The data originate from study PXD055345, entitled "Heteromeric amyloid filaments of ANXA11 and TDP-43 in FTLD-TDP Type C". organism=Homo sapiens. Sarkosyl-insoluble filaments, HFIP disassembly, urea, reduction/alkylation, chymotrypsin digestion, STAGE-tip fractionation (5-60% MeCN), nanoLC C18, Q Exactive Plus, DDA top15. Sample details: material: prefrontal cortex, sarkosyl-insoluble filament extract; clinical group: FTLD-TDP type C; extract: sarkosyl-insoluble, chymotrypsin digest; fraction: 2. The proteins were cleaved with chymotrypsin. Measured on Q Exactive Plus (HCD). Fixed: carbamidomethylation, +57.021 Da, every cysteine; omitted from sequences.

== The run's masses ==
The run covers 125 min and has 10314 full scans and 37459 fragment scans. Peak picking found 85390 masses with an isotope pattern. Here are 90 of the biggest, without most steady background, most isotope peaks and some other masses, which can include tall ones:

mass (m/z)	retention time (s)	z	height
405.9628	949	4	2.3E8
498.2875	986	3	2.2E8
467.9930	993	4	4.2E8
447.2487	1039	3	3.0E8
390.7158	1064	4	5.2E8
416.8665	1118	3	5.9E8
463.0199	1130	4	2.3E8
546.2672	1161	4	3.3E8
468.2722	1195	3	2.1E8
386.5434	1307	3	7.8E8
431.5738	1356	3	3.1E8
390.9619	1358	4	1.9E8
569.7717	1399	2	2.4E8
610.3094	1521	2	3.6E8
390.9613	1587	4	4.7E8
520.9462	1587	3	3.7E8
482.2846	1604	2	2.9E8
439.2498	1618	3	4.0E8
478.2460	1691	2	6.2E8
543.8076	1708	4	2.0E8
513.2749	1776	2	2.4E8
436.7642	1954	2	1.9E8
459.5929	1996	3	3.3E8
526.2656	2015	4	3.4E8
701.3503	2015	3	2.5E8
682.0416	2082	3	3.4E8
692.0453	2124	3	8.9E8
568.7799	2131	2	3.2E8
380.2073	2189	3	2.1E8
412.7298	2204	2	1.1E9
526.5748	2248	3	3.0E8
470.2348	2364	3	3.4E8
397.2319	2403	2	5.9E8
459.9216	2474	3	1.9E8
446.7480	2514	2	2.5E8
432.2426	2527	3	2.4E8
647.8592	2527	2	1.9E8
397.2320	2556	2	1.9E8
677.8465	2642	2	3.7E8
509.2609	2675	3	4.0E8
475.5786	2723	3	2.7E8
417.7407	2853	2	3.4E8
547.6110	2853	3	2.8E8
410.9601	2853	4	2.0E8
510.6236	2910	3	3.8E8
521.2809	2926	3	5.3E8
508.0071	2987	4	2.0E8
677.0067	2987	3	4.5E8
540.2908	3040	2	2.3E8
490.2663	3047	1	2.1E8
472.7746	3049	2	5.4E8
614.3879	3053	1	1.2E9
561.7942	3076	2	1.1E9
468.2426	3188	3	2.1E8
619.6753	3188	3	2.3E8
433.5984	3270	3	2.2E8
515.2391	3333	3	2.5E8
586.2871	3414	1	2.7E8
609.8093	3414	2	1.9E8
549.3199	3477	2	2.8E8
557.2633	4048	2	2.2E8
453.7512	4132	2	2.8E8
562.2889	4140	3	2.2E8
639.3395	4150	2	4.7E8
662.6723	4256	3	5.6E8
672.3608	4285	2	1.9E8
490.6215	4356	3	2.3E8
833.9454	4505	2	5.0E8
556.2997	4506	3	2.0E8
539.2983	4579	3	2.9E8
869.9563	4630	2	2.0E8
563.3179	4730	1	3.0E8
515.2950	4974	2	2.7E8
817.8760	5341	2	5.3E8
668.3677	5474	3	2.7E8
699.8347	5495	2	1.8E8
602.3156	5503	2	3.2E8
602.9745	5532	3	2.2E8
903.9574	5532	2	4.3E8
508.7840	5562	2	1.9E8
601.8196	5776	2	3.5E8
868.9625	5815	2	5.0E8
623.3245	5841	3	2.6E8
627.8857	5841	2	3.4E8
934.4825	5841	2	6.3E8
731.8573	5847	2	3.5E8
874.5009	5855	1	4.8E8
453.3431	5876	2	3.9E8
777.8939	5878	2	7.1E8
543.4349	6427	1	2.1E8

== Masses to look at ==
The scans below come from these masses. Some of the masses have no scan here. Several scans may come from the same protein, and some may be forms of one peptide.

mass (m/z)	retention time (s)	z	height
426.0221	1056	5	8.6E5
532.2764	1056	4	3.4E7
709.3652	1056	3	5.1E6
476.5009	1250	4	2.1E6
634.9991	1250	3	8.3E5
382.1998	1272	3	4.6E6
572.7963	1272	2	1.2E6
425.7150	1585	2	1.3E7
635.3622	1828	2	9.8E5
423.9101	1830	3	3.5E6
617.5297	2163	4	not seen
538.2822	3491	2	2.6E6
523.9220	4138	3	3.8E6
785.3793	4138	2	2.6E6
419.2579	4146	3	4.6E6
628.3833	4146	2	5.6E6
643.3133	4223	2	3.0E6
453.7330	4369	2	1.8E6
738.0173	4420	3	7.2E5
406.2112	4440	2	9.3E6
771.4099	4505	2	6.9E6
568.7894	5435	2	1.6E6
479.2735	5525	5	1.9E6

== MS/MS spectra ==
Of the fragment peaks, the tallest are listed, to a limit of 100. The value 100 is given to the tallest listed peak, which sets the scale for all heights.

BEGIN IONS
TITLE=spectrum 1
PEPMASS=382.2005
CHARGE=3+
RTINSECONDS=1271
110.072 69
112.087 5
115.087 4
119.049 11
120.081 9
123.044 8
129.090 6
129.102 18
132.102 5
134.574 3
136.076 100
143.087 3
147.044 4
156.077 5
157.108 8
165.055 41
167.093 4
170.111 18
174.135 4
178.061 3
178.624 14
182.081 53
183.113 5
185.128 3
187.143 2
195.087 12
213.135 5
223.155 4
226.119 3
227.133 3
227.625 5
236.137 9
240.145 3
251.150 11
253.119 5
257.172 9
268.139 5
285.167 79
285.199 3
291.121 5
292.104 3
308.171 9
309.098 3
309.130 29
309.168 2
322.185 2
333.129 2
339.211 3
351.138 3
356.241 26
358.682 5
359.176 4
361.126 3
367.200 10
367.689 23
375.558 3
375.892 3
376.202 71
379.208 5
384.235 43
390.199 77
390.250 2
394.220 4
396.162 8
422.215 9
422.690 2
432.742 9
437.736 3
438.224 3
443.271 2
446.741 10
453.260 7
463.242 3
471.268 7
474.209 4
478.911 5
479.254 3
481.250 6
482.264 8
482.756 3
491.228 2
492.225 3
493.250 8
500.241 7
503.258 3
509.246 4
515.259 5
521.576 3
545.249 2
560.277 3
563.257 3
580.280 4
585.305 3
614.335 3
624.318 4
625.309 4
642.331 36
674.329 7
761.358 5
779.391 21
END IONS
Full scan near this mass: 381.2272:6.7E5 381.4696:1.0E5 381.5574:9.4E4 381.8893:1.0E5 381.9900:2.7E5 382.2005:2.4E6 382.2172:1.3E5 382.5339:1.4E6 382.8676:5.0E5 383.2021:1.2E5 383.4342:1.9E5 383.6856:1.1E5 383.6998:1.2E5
Proposed sequence: RQVSNGHIAY
Estimated probability: 0.99
Annotated peaks:
y_1 +Y	182.08
y_2 +A	253.12
y_4 +HI	503.26
y_5 +G	560.28
y_6 +N	674.33
y_7 +S	761.36
b_2 +RQ	285.17
b_2(2+)	143.09
b_3 +V	384.24
b_4 +S	471.27
b_4(2+)	236.14
b_5 +N	585.31
b_6 +G	642.33
b_7 +H	779.39
b_7(2+)	390.20
b_8(2+) +I	446.74
b_9(2+) +A	482.26
b_2-17	268.14
b_2-17(2+)	134.57
b_4-18	453.26
b_4-18(2+)	227.13
b_4-17(2+)	227.63
b_6-18	624.32
b_6-17	625.31
b_8-18(2+)	437.74
b_8-17(2+)	438.22
a_2	257.17
a_3	356.24
a_4	443.27
a_6	614.34
internal-GH-28	167.09
internal-IA	185.13
internal-GH	195.09
internal-HI-28	223.16
internal-HI	251.15
internal-GHI	308.17
internal-NGH	309.13
internal-HIA	322.19
internal-GHIA	379.21
internal-SNGH	396.16
internal-NGHI	422.22
immonium H	110.07
immonium R-17	112.09
immonium Y	136.08

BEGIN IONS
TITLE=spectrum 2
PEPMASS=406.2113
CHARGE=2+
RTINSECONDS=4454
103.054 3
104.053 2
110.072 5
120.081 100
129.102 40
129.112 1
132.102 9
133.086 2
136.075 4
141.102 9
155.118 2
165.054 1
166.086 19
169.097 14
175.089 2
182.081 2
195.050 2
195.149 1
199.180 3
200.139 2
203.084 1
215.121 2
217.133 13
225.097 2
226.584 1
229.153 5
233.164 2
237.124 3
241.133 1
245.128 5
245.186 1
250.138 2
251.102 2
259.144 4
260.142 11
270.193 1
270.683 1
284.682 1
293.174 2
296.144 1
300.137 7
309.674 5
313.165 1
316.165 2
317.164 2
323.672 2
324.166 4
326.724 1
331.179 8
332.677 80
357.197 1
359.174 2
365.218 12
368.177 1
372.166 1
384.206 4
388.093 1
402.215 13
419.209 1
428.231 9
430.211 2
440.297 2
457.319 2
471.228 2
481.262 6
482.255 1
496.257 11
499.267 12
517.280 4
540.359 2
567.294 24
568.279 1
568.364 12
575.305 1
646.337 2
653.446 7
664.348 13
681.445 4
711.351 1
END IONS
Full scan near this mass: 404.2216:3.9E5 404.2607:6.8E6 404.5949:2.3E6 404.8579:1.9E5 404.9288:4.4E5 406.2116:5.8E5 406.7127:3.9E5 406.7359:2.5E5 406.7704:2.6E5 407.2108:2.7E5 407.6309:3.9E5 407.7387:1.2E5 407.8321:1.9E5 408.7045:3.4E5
Proposed sequence: FPAMKAF
Estimated probability: 0.99
Annotated peaks:
y_1 +F	166.09
y_2 +A	237.12
y_3 +K	365.22
y_4 +M	496.26
y_5 +A	567.29
y_6 +P	664.35
y_6(2+)	332.68
b_2 +FP	245.13
b_3 +A	316.17
b_5 +MK	575.31
b_6 +A	646.34
b_6(2+)	323.67
y_6-17(2+)	324.17
a_2	217.13
internal-PA-28	141.10
internal-PA	169.10
internal-AM-28	175.09
internal-KA	200.14
internal-AM	203.08
internal-MK	260.14
internal-PAM	300.14
internal-AMK	331.18
internal-AMKA	402.22
internal-PAMK	428.23
internal-PAMKA	499.27
immonium M	104.05
immonium F	120.08

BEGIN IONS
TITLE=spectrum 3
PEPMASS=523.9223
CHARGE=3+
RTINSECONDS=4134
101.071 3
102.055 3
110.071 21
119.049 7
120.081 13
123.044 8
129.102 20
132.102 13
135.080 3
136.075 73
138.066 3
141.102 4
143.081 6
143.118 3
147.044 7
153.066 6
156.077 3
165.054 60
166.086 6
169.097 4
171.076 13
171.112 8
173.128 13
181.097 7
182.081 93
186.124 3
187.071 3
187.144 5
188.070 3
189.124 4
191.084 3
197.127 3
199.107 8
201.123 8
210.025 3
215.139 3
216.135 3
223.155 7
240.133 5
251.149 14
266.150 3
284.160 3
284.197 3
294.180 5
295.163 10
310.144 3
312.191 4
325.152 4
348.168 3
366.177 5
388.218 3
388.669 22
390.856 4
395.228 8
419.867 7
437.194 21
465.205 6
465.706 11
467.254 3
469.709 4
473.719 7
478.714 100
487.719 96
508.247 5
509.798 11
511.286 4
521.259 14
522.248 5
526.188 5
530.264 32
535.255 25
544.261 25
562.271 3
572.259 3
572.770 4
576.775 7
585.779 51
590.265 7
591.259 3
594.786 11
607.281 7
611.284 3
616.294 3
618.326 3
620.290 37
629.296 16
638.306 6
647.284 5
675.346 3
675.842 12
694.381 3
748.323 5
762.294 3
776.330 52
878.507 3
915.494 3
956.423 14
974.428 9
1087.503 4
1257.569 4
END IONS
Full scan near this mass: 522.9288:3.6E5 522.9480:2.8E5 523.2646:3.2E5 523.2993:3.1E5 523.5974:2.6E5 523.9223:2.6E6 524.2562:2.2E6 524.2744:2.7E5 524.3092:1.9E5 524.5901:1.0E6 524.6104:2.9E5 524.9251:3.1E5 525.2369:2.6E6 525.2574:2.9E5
Proposed sequence: HLDSHGEPTITSLY
Estimated probability: 0.99
Annotated peaks:
y_1 +Y	182.08
y_2 +L	295.16
b_2 +HL	251.15
b_3 +D	366.18
b_5 +SH	590.27
b_6 +G	647.28
b_7 +E	776.33
b_7(2+)	388.67
b_8(2+) +P	437.19
b_9 +T	974.43
b_9(2+)	487.72
b_10 +I	1087.50
b_10(2+)	544.26
b_11(2+) +T	594.79
b_12(2+) +S	638.31
b_3-18	348.17
b_5-18	572.26
b_9-18	956.42
b_9-18(2+)	478.71
b_10-18(2+)	535.26
b_11-18(2+)	585.78
b_12-18	1257.57
b_12-18(2+)	629.30
a_2	223.16
a_5	562.27
internal-PT-28	171.11
internal-SL-28	173.13
internal-PT-18	181.10
internal-GE	187.07
internal-TI-28	187.14
internal-TI-18	197.13
internal-PT	199.11
internal-SL	201.12
internal-TI	215.14
internal-PTI-18	294.18
internal-PTI	312.19
immonium E	102.06
immonium H	110.07
immonium Y	136.08

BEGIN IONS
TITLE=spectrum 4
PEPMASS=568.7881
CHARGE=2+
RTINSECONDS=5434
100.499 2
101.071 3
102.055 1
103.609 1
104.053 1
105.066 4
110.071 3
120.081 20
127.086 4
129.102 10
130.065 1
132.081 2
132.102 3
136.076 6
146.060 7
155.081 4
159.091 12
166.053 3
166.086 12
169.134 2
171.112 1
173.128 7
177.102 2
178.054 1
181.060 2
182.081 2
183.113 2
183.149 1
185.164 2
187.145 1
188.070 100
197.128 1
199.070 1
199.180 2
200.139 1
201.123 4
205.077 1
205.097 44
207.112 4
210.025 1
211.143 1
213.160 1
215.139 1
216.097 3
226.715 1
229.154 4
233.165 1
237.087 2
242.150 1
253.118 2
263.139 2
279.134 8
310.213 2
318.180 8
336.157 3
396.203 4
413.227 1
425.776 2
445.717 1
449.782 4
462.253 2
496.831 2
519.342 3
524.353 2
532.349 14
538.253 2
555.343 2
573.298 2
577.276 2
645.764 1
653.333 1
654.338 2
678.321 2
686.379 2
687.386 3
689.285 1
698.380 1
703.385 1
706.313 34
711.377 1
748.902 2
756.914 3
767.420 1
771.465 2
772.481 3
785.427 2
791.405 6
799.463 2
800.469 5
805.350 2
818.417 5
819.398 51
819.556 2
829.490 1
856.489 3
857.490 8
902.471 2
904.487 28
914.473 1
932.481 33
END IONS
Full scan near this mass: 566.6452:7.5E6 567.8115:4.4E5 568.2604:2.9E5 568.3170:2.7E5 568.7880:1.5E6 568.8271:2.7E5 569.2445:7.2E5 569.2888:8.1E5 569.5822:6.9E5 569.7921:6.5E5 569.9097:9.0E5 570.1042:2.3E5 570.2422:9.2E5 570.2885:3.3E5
Proposed sequence: SFARDEIIW
Estimated probability: 0.99
Annotated peaks:
y_1 +W	205.10
y_2 +I	318.18
y_7	902.47
b_5	577.28
b_6 +E	706.31
b_7 +I	819.40
b_8 +I	932.48
b_6-17	689.29
b_8-18	914.47
a_2	207.11
a_6	678.32
a_7	791.41
a_8	904.49
immonium E	102.06
immonium F	120.08
immonium W	159.09

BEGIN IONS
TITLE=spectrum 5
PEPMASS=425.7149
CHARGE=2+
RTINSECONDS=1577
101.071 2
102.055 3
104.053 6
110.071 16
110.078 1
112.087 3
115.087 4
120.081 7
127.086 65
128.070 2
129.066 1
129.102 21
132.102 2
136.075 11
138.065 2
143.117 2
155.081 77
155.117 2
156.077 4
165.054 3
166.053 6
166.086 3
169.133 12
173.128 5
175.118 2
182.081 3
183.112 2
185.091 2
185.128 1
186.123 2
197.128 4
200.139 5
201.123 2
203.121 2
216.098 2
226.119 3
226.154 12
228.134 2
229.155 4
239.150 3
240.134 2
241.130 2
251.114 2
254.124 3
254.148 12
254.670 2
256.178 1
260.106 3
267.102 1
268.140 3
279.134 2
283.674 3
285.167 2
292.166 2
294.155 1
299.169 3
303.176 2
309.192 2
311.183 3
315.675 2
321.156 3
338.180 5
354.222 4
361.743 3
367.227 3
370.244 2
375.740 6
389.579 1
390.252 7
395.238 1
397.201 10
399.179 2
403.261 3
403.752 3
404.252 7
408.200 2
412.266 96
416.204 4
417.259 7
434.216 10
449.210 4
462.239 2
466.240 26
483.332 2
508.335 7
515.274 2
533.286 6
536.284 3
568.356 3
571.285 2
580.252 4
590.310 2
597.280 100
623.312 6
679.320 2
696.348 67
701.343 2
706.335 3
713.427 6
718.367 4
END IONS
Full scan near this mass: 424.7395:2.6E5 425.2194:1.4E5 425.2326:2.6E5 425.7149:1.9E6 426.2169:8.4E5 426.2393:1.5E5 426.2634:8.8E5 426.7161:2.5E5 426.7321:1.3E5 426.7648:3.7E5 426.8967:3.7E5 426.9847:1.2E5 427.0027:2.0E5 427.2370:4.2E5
Proposed sequence: GPVMQRY
Estimated probability: 0.95
Annotated peaks:
y_1 +Y	182.08
y_2 +R	338.18
y_3 +Q	466.24
y_4 +M	597.28
y_5 +V	696.35
y_6(2+) +P	397.20
b_2 +GP	155.08
b_3 +V	254.15
y_2-17	321.16
y_3-17	449.21
y_4-17	580.25
y_5-17	679.32
a_2	127.09
a_3	226.15
internal-PV-28	169.13
internal-PV	197.13
internal-MQ	260.11
internal-QR	285.17
internal-MQR	416.20
internal-VMQR	515.27
immonium Q	101.07
immonium M	104.05
immonium R-17	112.09
immonium Y	136.08

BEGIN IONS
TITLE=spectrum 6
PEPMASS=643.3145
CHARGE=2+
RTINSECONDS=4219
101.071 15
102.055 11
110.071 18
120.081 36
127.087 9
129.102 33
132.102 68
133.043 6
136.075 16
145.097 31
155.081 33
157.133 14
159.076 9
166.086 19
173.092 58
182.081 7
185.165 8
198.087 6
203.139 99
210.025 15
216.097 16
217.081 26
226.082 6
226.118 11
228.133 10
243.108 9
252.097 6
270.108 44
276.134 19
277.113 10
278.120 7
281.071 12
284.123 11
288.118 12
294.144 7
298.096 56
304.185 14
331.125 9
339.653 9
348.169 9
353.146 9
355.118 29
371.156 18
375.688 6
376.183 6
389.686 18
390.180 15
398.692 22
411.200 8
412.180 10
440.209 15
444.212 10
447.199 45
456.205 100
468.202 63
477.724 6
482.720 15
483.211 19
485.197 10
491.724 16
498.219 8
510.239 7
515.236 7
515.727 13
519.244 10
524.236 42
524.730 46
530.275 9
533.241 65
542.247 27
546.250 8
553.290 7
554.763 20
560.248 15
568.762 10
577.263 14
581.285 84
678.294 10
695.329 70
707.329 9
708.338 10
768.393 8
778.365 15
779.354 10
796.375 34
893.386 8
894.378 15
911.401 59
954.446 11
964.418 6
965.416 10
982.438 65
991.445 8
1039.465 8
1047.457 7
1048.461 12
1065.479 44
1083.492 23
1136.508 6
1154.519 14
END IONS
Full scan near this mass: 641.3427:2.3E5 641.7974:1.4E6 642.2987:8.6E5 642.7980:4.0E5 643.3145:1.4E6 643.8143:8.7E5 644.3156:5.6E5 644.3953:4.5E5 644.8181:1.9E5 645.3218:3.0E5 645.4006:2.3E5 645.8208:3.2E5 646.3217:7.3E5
Proposed sequence: CHGILNTDATAL
Estimated probability: 0.99
Annotated peaks:
y_1 +L	132.10
y_2 +A	203.14
y_3 +T	304.19
b_2 +CH	298.10
b_3 +G	355.12
b_4 +I	468.20
b_5 +L	581.29
b_6 +N	695.33
b_6(2+)	348.17
b_7 +T	796.38
b_7(2+)	398.69
b_8 +D	911.40
b_8(2+)	456.21
b_9 +A	982.44
b_9(2+)	491.72
b_10 +T	1083.49
b_10(2+)	542.25
b_11 +A	1154.52
b_6-17(2+)	339.65
b_7-18	778.37
b_7-17	779.35
b_7-18(2+)	389.69
b_7-17(2+)	390.18
b_8-18	893.39
b_8-17	894.38
b_8-18(2+)	447.20
b_9-17	965.42
b_9-18(2+)	482.72
b_9-17(2+)	483.21
b_10-18	1065.48
b_10-18(2+)	533.24
b_11-18	1136.51
b_11-18(2+)	568.76
a_1	133.04
a_4	440.21
a_5	553.29
a_9	954.45
internal-AT-28	145.10
internal-AT-18	155.08
internal-AT	173.09
internal-NT-18	198.09
internal-NT	216.10
internal-TD	217.08
internal-LN	228.13
internal-TDA-18	270.11
internal-TDA	288.12
internal-NTD	331.13
immonium H	110.07

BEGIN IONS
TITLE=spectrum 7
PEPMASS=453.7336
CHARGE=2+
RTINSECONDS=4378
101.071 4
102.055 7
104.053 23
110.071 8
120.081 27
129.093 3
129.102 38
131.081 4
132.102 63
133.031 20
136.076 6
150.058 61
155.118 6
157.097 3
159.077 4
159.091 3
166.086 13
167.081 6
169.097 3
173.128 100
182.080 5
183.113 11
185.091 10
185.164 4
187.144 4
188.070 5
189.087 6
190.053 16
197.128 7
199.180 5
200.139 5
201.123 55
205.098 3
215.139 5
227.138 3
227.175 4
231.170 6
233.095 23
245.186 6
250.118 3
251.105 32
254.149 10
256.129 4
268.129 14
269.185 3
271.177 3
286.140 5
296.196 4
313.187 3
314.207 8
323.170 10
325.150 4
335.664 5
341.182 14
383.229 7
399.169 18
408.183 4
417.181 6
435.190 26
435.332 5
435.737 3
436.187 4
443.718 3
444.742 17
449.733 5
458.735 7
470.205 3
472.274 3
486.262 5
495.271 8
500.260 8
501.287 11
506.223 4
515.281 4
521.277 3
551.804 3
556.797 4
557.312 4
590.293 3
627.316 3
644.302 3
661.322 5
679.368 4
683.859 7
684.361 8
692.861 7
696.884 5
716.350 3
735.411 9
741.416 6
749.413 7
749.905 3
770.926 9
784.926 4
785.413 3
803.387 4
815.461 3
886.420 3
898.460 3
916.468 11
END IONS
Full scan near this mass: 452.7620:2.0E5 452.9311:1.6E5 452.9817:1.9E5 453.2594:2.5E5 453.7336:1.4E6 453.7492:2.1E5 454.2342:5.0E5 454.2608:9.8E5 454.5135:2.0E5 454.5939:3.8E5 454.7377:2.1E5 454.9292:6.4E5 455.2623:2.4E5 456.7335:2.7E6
Proposed sequence: SLISAPSTM
Estimated probability: 0.99
Annotated peaks:
y_1 +M	150.06
y_2 +T	251.11
y_4 +PS	435.19
y_5 +A	506.22
b_2 +SL	201.12
b_3 +I	314.21
b_5 +SA	472.27
y_2-18	233.10
y_4-18	417.18
b_2-18	183.11
b_3-18	296.20
b_4-18	383.23
a_2	173.13
internal-SAP	256.13
internal-PST-18	268.13
internal-PST	286.14
immonium M	104.05

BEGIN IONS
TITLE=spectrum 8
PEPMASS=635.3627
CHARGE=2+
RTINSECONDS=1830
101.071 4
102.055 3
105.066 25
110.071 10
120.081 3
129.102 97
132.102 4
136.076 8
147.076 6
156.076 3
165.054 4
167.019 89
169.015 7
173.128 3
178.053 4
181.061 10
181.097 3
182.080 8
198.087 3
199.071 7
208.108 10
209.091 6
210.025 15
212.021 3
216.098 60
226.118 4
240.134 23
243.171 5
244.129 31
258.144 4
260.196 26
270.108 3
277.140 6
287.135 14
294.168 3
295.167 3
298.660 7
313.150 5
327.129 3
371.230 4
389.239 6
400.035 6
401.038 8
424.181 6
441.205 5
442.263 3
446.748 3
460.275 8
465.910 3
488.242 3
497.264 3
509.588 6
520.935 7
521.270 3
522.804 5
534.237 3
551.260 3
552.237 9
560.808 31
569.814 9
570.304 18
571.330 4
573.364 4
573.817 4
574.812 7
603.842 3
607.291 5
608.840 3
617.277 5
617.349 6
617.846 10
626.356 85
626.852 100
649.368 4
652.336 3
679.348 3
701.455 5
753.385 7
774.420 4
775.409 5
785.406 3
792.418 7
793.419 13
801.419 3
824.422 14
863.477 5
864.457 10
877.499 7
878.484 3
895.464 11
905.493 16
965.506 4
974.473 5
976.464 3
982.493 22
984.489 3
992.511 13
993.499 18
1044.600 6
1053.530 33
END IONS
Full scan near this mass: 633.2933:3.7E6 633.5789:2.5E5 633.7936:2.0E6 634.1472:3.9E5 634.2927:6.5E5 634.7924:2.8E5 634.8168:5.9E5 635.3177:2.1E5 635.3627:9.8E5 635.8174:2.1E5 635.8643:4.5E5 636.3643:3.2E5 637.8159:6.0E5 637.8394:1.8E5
Proposed sequence: QPSQQKLAEKL
Estimated probability: 0.99
Annotated peaks:
y_1 +L	132.10
y_2 +K	260.20
y_3 +E	389.24
y_4 +A	460.28
y_5 +L	573.36
y_6 +K	701.46
y_9 +SQQ	1044.60
y_9(2+)	522.80
y_10(2+) +P	571.33
b_2 +QP	226.12
b_3 +S	313.15
b_4 +Q	441.21
b_10(2+)	569.81
y_2-17	243.17
y_3-18	371.23
y_4-18	442.26
b_2-18	208.11
b_2-17	209.09
b_4-17	424.18
b_5-18	551.26
b_5-17	552.24
b_6-18	679.35
b_7-17	793.42
b_8-18	863.48
b_8-17	864.46
b_9-18	992.51
b_9-17	993.50
b_10-18(2+)	560.81
a_1	101.07
precursor-18(2+)	626.36
precursor-17(2+)	626.85
immonium E	102.06

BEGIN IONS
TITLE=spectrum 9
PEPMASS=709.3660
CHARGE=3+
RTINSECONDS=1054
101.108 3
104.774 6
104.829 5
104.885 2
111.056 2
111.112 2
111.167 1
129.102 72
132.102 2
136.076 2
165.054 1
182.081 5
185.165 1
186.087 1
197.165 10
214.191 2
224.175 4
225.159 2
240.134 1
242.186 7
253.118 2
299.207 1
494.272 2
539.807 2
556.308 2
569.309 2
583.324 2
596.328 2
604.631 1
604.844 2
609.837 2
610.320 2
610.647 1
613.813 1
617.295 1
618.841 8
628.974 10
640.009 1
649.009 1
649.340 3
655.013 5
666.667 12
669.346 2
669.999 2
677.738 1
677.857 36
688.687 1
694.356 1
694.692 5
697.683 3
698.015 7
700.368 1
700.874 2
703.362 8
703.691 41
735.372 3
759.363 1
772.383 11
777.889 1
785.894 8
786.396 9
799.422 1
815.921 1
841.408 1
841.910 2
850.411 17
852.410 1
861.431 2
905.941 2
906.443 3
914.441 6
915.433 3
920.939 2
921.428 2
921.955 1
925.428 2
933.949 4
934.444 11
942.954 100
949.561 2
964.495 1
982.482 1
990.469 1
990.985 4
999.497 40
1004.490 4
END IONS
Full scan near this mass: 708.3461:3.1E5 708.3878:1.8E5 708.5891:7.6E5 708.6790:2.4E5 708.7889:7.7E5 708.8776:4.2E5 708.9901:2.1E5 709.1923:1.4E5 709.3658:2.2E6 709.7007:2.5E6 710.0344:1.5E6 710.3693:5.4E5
Proposed sequence: KIGQETDKTTTRNRESVY
Estimated probability: 0.99
Annotated peaks:
y_1 +Y	182.08
y_10(2+)	613.81
y_11(2+) +K	677.86
y_12(2+) +D	735.37
y_13(2+) +T	785.89
y_14(2+) +E	850.41
y_15(2+) +Q	914.44
y_16(2+) +G	942.95
y_16(3+)	628.97
y_17(2+) +I	999.50
y_17(3+)	666.67
b_2 +KI	242.19
b_3 +G	299.21
b_5 +QE	556.31
b_7 +TD	772.38
y_7-17	906.44
y_11-17(2+)	669.35
y_14-18(2+)	841.41
y_14-17(2+)	841.91
y_16-18(2+)	933.95
y_16-17(2+)	934.44
y_17-17(2+)	990.99
b_2-18	224.18
b_2-17	225.16
b_17-17(2+)	964.50
a_1	101.11
a_2	214.19
precursor-18(3+)	703.36
precursor-17(3+)	703.69
internal-GQ	186.09
immonium Y	136.08
y_13(2+) iso1	786.40

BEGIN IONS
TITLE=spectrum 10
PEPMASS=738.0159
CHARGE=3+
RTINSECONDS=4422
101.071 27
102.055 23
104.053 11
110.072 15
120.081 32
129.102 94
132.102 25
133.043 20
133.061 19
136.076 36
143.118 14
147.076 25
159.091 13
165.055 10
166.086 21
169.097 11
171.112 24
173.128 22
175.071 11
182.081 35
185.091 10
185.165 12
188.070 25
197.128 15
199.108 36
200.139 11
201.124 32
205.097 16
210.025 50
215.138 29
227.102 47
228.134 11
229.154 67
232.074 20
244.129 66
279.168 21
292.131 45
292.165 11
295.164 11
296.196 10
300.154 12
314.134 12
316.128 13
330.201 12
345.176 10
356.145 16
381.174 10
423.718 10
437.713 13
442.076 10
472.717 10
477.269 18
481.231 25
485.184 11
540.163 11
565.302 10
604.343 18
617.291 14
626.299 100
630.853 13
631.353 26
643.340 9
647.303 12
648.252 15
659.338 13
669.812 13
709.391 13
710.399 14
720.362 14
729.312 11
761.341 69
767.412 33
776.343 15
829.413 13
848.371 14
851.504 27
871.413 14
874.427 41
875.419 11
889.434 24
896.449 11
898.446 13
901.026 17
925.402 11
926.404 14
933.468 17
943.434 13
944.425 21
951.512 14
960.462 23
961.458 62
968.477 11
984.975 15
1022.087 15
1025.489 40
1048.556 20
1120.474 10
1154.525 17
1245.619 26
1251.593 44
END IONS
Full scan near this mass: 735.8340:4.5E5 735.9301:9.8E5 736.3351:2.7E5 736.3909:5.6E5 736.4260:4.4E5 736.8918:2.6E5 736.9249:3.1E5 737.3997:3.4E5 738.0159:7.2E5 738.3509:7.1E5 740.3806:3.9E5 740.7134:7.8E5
Proposed sequence: SSQKSENISPEEEYKIACL
Estimated probability: 0.99
Annotated peaks:
y_1 +L	132.10
y_2 +C	292.13
y_5 +KIA	604.34
y_6 +Y	767.41
y_7 +E	896.45
y_8 +E	1025.49
y_9 +E	1154.53
y_10 +P	1251.59
y_10(2+)	626.30
y_11(2+) +S	669.81
b_2 +SS	175.07
b_6	647.30
b_7 +N	761.34
b_7(2+)	381.17
b_8 +I	874.43
b_8(2+)	437.71
b_9 +S	961.46
b_9(2+)	481.23
y_10-18(2+)	617.29
b_9-18	943.43
b_9-17	944.43
b_9-17(2+)	472.72
a_2	147.08
a_9	933.47
internal-SPE	314.13
internal-KSE	345.18
internal-PEE	356.15
internal-PEEE	485.18
internal-PEEEY	648.25
internal-PEEEYK	776.34
immonium Q	101.07
immonium E	102.06
immonium C(cam)	133.04
immonium Y	136.08

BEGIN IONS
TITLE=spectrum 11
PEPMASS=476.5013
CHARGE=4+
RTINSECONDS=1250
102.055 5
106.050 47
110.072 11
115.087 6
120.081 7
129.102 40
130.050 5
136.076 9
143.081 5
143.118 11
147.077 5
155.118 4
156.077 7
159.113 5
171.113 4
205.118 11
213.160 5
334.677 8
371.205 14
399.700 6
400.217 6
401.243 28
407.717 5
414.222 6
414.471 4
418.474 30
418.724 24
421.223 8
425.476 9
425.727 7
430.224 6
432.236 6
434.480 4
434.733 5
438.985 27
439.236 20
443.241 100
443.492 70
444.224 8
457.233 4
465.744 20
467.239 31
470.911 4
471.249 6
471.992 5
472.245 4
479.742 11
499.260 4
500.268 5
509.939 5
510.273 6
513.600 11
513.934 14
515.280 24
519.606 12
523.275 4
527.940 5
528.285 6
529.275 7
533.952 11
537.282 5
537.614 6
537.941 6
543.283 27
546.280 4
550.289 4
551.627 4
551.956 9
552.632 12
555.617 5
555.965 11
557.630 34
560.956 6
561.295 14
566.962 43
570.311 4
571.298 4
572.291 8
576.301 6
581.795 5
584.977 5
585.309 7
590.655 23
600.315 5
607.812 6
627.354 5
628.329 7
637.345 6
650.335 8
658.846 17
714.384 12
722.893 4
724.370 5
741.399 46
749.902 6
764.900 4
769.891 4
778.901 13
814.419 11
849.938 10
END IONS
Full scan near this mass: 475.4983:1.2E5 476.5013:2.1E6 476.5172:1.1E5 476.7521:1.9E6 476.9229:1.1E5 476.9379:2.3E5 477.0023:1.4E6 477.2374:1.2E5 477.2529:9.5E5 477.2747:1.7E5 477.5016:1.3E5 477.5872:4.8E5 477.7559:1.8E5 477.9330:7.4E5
Proposed sequence: NKRINDIRECKEAAVS
Estimated probability: 0.99
Annotated peaks:
y_1 +S	106.05
y_2 +V	205.12
y_10(2+)	581.80
b_6	741.40
b_6(2+)	371.21
b_9(2+) +IRE	570.31
b_10(2+) +C	650.34
b_11(2+) +K	714.38
b_12(2+) +E	778.90
b_12(3+)	519.61
b_13(2+) +A	814.42
b_13(3+)	543.28
b_14(2+) +A	849.94
b_14(3+)	566.96
b_6-17	724.37
b_12-18(2+)	769.89
precursor-18(4+)	471.99
precursor-17(4+)	472.25
internal-KEAA	400.22
internal-RIND	499.26
immonium E	102.06

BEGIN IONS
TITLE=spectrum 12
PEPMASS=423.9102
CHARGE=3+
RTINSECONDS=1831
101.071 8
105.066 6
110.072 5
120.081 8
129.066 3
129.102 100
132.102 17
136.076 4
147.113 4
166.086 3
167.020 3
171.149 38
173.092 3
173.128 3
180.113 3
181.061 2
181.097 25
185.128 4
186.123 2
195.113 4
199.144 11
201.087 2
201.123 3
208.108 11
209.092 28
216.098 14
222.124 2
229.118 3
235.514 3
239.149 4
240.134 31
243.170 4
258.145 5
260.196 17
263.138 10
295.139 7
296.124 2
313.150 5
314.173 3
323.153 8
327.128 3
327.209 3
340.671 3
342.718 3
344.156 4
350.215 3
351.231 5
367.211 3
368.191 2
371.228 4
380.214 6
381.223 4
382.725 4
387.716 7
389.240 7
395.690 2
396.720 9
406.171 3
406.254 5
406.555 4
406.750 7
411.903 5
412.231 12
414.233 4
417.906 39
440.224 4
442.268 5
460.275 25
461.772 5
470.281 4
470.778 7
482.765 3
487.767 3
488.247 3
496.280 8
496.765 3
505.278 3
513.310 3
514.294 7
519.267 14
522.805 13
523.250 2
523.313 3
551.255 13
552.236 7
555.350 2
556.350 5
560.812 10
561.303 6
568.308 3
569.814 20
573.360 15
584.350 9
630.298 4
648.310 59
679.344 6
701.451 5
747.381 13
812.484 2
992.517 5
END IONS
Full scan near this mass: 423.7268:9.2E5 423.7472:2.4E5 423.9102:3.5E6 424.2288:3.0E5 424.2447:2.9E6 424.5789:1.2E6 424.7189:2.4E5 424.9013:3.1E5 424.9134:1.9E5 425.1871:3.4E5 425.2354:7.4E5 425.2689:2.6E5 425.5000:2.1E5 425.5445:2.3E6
The same neutral mass as scan 8, at another charge and at about the same time. Recurring here: that scan's b_10(2+), y_1, y_2, y_3, y_4, y_5, y_6 and y_9(2+).
Proposed sequence: QPSQQKLAEKL
Estimated probability: 0.99
Annotated peaks:
y_1 +L	132.10
y_2 +K	260.20
y_3 +E	389.24
y_4 +A	460.28
y_5 +L	573.36
y_6 +K	701.45
y_6(2+)	351.23
y_9(2+) +SQQ	522.81
y_10(3+) +P	381.22
b_3 +QPS	313.15
b_10(2+)	569.81
y_2-17	243.17
y_3-18	371.23
y_4-18	442.27
y_5-18	555.35
y_6-17(2+)	342.72
y_7-17	812.48
y_7-18(2+)	406.25
y_7-17(2+)	406.75
y_8-18(2+)	470.28
y_8-17(2+)	470.78
y_9-17(2+)	514.29
b_2-18	208.11
b_2-17	209.09
b_3-18	295.14
b_3-17	296.12
b_5-18	551.26
b_5-17	552.24
b_6-17(2+)	340.67
b_7-18(2+)	396.72
b_9-18	992.52
b_9-18(2+)	496.77
b_10-18(2+)	560.81
b_10-17(2+)	561.30
a_1	101.07
precursor-18(3+)	417.91
internal-LAE	314.17
internal-SQQ	344.16

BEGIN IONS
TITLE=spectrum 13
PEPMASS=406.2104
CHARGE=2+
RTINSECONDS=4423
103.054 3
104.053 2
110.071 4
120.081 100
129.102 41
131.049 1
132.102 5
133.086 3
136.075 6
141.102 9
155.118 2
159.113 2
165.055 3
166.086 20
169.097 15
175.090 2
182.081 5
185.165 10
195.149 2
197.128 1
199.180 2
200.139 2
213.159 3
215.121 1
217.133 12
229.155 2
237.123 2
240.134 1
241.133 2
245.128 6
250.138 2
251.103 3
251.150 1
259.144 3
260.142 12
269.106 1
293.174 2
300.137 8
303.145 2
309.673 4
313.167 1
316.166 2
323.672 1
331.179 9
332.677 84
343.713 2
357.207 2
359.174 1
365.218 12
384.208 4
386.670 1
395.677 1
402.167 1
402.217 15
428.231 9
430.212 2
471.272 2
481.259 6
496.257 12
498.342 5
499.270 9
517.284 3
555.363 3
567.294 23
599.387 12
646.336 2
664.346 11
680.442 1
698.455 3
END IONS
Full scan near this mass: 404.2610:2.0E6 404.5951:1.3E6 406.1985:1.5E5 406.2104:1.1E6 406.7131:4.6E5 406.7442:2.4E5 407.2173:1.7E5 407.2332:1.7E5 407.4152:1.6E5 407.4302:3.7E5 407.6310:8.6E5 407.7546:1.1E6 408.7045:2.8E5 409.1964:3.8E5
The same precursor as scan 2. The peaks in common include scan 2's b_6(2+), y_1, y_2, y_3, y_4, y_5, y_6 and y_6(2+).
Proposed sequence: FPAMKAF
Estimated probability: 0.99
Annotated peaks:
y_1 +F	166.09
y_2 +A	237.12
y_3 +K	365.22
y_4 +M	496.26
y_5 +A	567.29
y_6 +P	664.35
y_6(2+)	332.68
b_2 +FP	245.13
b_3 +A	316.17
b_6 +MKA	646.34
b_6(2+)	323.67
a_2	217.13
internal-PA-28	141.10
internal-PA	169.10
internal-KA	200.14
internal-MK	260.14
internal-PAM	300.14
internal-AMK	331.18
internal-AMKA	402.22
internal-PAMK	428.23
internal-PAMKA	499.27
immonium M	104.05
immonium F	120.08

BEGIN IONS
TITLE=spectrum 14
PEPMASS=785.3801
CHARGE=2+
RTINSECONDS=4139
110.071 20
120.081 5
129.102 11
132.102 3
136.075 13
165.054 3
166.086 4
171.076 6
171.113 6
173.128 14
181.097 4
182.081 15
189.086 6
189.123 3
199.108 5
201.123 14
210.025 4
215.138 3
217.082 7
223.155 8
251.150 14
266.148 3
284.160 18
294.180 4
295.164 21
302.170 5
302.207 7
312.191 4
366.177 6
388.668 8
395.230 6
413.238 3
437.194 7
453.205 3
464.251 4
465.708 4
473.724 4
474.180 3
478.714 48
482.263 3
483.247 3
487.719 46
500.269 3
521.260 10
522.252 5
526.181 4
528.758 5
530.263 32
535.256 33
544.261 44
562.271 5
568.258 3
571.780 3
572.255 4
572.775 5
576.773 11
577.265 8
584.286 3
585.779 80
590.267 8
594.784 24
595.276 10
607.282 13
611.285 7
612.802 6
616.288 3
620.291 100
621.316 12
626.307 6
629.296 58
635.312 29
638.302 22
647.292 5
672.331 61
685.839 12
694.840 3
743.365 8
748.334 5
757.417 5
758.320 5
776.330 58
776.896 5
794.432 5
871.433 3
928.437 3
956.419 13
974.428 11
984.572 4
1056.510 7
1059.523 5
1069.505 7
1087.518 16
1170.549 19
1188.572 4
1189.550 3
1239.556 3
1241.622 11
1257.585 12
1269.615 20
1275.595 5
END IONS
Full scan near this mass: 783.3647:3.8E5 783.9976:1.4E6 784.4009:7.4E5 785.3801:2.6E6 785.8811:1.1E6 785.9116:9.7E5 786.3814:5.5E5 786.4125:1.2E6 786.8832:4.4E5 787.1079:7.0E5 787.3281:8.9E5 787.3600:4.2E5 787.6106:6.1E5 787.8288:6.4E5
Same neutral mass as scan 3, at another charge and at about the same time. Recurring here: scan 3's b_9, b_9(2+), b_10, b_10(2+), b_11(2+), b_12(2+), y_1 and y_2.
Proposed sequence: HLDSHGEPTITSLY
Estimated probability: 0.99
Annotated peaks:
y_1 +Y	182.08
y_2 +L	295.16
y_4 +TS	483.25
y_7 +PTI	794.43
b_2 +HL	251.15
b_3 +D	366.18
b_4 +S	453.21
b_5 +H	590.27
b_6 +G	647.29
b_7 +E	776.33
b_7(2+)	388.67
b_8(2+) +P	437.19
b_9 +T	974.43
b_9(2+)	487.72
b_10 +I	1087.52
b_10(2+)	544.26
b_11 +T	1188.57
b_11(2+)	594.78
b_12 +S	1275.60
b_12(2+)	638.30
b_13(2+) +L	694.84
b_5-18	572.26
b_7-18	758.32
b_9-18	956.42
b_9-18(2+)	478.71
b_10-18	1069.51
b_10-18(2+)	535.26
b_11-18	1170.55
b_11-18(2+)	585.78
b_12-18	1257.59
b_12-18(2+)	629.30
b_13-18(2+)	685.84
a_2	223.16
a_5	562.27
a_7	748.33
a_10	1059.52
internal-TS-18	171.08
internal-PT-28	171.11
internal-SL-28	173.13
internal-PT-18	181.10
internal-TS	189.09
internal-PT	199.11
internal-SL	201.12
internal-TI	215.14
internal-ITS-18	284.16
internal-PTI-18	294.18
internal-ITS	302.17
internal-PTI	312.19
internal-PTIT	413.24
internal-PTITS	500.27
immonium H	110.07
immonium Y	136.08

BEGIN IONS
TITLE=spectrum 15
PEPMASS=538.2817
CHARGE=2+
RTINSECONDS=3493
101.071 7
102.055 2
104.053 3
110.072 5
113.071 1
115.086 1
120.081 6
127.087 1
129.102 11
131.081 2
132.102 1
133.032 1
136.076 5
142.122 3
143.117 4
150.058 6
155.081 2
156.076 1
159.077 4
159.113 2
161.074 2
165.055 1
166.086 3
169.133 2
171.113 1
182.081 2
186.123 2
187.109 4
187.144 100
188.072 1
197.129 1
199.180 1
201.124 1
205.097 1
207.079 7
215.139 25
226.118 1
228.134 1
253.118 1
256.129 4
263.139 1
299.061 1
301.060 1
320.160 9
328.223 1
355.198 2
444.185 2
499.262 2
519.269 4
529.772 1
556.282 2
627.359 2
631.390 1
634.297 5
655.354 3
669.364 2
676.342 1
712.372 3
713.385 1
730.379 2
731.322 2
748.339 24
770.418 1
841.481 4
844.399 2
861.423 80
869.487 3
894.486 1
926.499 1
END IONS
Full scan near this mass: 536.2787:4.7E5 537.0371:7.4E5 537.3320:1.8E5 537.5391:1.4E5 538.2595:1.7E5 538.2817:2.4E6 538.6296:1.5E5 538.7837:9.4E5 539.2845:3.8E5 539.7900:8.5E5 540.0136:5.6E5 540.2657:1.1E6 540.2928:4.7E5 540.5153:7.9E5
Proposed sequence: TILNDRGVGM
Estimated probability: 0.99
Annotated peaks:
y_1 +M	150.06
y_2 +G	207.08
y_5 +RGV	519.27
y_6 +D	634.30
y_7 +N	748.34
y_8 +L	861.42
b_2 +TI	215.14
b_3 +L	328.22
b_7	770.42
b_8 +V	869.49
b_9 +G	926.50
y_8-17	844.40
b_2-18	197.13
a_2	187.14
precursor-17(2+)	529.77
internal-LN	228.13
internal-LNDR	499.26
immonium M	104.05

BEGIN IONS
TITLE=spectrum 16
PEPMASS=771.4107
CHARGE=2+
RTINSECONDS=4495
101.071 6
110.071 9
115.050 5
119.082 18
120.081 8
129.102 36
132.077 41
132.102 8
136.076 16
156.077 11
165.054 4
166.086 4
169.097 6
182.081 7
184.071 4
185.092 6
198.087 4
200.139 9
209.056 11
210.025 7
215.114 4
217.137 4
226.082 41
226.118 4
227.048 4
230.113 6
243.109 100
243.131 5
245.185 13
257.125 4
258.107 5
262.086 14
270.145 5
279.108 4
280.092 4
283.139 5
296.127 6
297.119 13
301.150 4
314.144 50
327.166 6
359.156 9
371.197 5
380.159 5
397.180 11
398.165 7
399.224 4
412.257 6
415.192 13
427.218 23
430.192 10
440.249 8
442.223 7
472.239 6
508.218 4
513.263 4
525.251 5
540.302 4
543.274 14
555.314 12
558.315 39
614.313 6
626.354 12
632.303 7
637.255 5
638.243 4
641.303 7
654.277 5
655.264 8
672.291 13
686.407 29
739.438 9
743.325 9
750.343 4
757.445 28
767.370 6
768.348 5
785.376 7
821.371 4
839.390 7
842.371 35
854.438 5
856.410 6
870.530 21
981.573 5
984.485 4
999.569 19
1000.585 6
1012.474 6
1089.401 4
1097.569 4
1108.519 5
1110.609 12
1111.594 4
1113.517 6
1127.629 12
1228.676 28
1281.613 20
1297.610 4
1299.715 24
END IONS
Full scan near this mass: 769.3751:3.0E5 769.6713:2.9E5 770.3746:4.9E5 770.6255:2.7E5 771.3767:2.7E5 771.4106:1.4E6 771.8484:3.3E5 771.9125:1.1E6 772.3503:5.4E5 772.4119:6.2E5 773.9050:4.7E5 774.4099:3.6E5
Proposed sequence: NQATQEIAKPSELL
Estimated probability: 0.99
Annotated peaks:
y_1 +L	132.10
y_2 +L	245.19
y_5 +PSE	558.32
y_6 +K	686.41
y_7 +A	757.45
y_8 +I	870.53
y_9 +E	999.57
y_10 +Q	1127.63
y_11 +T	1228.68
y_12 +A	1299.72
b_2 +NQ	243.11
b_3 +A	314.14
b_4 +T	415.19
b_6 +QE	672.29
b_7 +I	785.38
b_8 +A	856.41
y_5-18	540.30
y_7-18	739.44
y_10-17	1110.61
y_10-18(2+)	555.31
b_2-17	226.08
b_3-17	297.12
b_4-18	397.18
b_4-17	398.17
b_6-18	654.28
b_6-17	655.26
b_7-18	767.37
b_7-17	768.35
b_8-17	839.39
a_2	215.11
internal-PS	185.09
internal-AK	200.14
internal-TQ	230.11
internal-EI	243.13
internal-QE	258.11
internal-QAT-18	283.14
internal-QAT	301.15
internal-TQE	359.16
internal-PSEL	427.22
internal-ATQE	430.19
internal-TQEI	472.24
immonium Q	101.07

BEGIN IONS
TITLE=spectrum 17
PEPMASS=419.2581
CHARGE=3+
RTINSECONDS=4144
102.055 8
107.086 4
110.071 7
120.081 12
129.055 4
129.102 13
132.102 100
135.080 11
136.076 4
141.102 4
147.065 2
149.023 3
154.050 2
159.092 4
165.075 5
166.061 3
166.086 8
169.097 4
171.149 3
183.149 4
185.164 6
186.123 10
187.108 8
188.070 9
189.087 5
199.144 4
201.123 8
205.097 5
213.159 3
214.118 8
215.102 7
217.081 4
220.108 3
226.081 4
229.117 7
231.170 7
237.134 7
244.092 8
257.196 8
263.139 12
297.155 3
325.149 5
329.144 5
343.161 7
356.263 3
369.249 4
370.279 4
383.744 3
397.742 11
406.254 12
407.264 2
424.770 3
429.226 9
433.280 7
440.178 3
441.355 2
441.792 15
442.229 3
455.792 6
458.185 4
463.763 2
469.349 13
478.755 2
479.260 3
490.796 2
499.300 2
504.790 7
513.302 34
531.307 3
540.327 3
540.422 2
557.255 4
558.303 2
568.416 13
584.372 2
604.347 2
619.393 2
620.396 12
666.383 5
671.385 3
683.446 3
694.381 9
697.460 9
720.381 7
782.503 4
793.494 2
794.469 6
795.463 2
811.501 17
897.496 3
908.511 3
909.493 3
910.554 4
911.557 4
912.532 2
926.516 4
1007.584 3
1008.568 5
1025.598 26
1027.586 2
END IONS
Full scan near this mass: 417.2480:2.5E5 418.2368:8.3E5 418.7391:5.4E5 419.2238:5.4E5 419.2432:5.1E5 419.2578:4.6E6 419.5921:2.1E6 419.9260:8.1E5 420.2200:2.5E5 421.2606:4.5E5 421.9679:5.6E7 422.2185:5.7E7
Proposed sequence: KKLVVENVDVL
Estimated probability: 0.99
Annotated peaks:
y_1 +L	132.10
y_2 +V	231.17
b_2 +KK	257.20
b_2(2+)	129.10
b_3 +L	370.28
b_4 +V	469.35
b_5 +V	568.42
b_6 +E	697.46
b_7 +N	811.50
b_7(2+)	406.25
b_8(2+) +V	455.79
b_9 +D	1025.60
b_9(2+)	513.30
y_2-18	213.16
b_7-18	793.49
b_7-17	794.47
b_7-17(2+)	397.74
b_9-18	1007.58
b_9-17	1008.57
b_9-17(2+)	504.79
a_4	441.36
a_5	540.42
internal-VV-28	171.15
internal-NV-28	186.12
internal-VD-28	187.11
internal-VV	199.14
internal-VE-28	201.12
internal-NV	214.12
internal-VD	215.10
internal-EN-18	226.08
internal-VE	229.12
internal-EN	244.09
internal-VEN-18	325.15
internal-NVD	329.14
internal-VEN	343.16
internal-VVEN	442.23
internal-ENVD	458.19
immonium E	102.06

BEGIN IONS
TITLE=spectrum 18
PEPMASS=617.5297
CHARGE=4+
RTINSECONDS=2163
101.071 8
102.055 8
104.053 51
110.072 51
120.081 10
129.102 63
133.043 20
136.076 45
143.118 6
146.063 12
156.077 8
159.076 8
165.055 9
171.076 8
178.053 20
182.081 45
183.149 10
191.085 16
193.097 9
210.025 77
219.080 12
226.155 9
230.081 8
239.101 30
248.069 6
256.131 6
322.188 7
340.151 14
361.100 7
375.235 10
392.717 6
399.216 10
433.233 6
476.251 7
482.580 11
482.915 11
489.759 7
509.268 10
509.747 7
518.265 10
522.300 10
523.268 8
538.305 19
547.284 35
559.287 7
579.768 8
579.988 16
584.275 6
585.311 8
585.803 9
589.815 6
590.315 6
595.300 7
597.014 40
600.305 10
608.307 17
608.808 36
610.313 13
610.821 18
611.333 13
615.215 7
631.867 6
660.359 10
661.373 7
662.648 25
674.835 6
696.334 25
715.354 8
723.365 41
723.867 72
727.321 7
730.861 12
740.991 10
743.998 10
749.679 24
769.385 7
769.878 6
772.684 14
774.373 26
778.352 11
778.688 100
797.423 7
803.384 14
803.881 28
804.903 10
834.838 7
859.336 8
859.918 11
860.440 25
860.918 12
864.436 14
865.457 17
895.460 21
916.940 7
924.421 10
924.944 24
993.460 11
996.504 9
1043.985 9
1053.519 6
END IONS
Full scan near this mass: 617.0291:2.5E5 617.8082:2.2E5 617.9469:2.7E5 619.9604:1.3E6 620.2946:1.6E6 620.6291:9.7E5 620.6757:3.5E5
Proposed sequence: MSCTHELCPEERHHIGDRSL with an M+3 precursor
Estimated probability: 0.99
Annotated peaks:
y_3 +RSL	375.24
y_5 +GD	547.28
y_6 +I	660.36
y_7 +H	797.42
y_7(2+)	399.22
y_10(2+) +ERH	610.31
y_11(2+) +E	674.84
y_12(2+) +P	723.37
y_12(3+)	482.58
y_13(2+) +C	803.38
y_14(2+) +L	859.92
b_2 +MS	219.08
b_7	859.34
b_19(3+)	778.35
b_3-18	361.10
a_2	191.09
immonium E	102.06
immonium M	104.05
immonium H	110.07
immonium C(cam)	133.04
y_12(3+) iso1	482.92
y_12(2+) iso1	723.87
b_19(3+) iso1	778.69
y_13(2+) iso1	803.88

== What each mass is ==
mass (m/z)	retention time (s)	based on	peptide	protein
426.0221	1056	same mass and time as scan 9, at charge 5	KIGQETDKTTTRNRESVY	NCKAP1
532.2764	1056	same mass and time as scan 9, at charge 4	KIGQETDKTTTRNRESVY	NCKAP1
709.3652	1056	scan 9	KIGQETDKTTTRNRESVY	NCKAP1
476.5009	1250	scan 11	NKRINDIRECKEAAVS	NCKAP1
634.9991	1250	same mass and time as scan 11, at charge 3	NKRINDIRECKEAAVS	NCKAP1
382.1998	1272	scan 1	RQVSNGHIAY	NCKAP1
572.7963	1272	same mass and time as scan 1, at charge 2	RQVSNGHIAY	NCKAP1
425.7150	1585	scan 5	GPVMQRY	NCKAP1
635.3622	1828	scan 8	QPSQQKLAEKL	NCKAP1
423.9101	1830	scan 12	QPSQQKLAEKL	NCKAP1
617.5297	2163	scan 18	MSCTHELCPEERHHIGDRSL with an M+3 precursor	NCKAP1
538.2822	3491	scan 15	TILNDRGVGM	NCKAP1
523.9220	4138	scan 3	HLDSHGEPTITSLY	NCKAP1
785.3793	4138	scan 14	HLDSHGEPTITSLY	NCKAP1
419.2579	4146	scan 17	KKLVVENVDVL	NCKAP1
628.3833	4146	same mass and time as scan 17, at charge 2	KKLVVENVDVL	NCKAP1
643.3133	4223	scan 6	CHGILNTDATAL	NCKAP1
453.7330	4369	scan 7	SLISAPSTM	NCKAP1
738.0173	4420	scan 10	SSQKSENISPEEEYKIACL	NCKAP1
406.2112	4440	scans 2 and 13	FPAMKAF	NCKAP1
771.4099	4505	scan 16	NQATQEIAKPSELL	NCKAP1
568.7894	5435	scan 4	SFARDEIIW	NCKAP1
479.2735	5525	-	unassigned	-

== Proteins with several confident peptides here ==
- Scans 1, 2, 3, 4, 5, 6, 7, 8, 9, 10, 11, 12, 13, 14, 15, 16, 17 and 18: 15 peptides of Nck-associated protein 1 (NCKAP1, Q9Y2A7). These scans cover residues 7-27, 231-239, 269-280, 318-333, 376-384, 423-429, 577-596, 727-740, 775-788, 798-814, 867-877, 980-998 and 1068-1085 of its 1128 residues.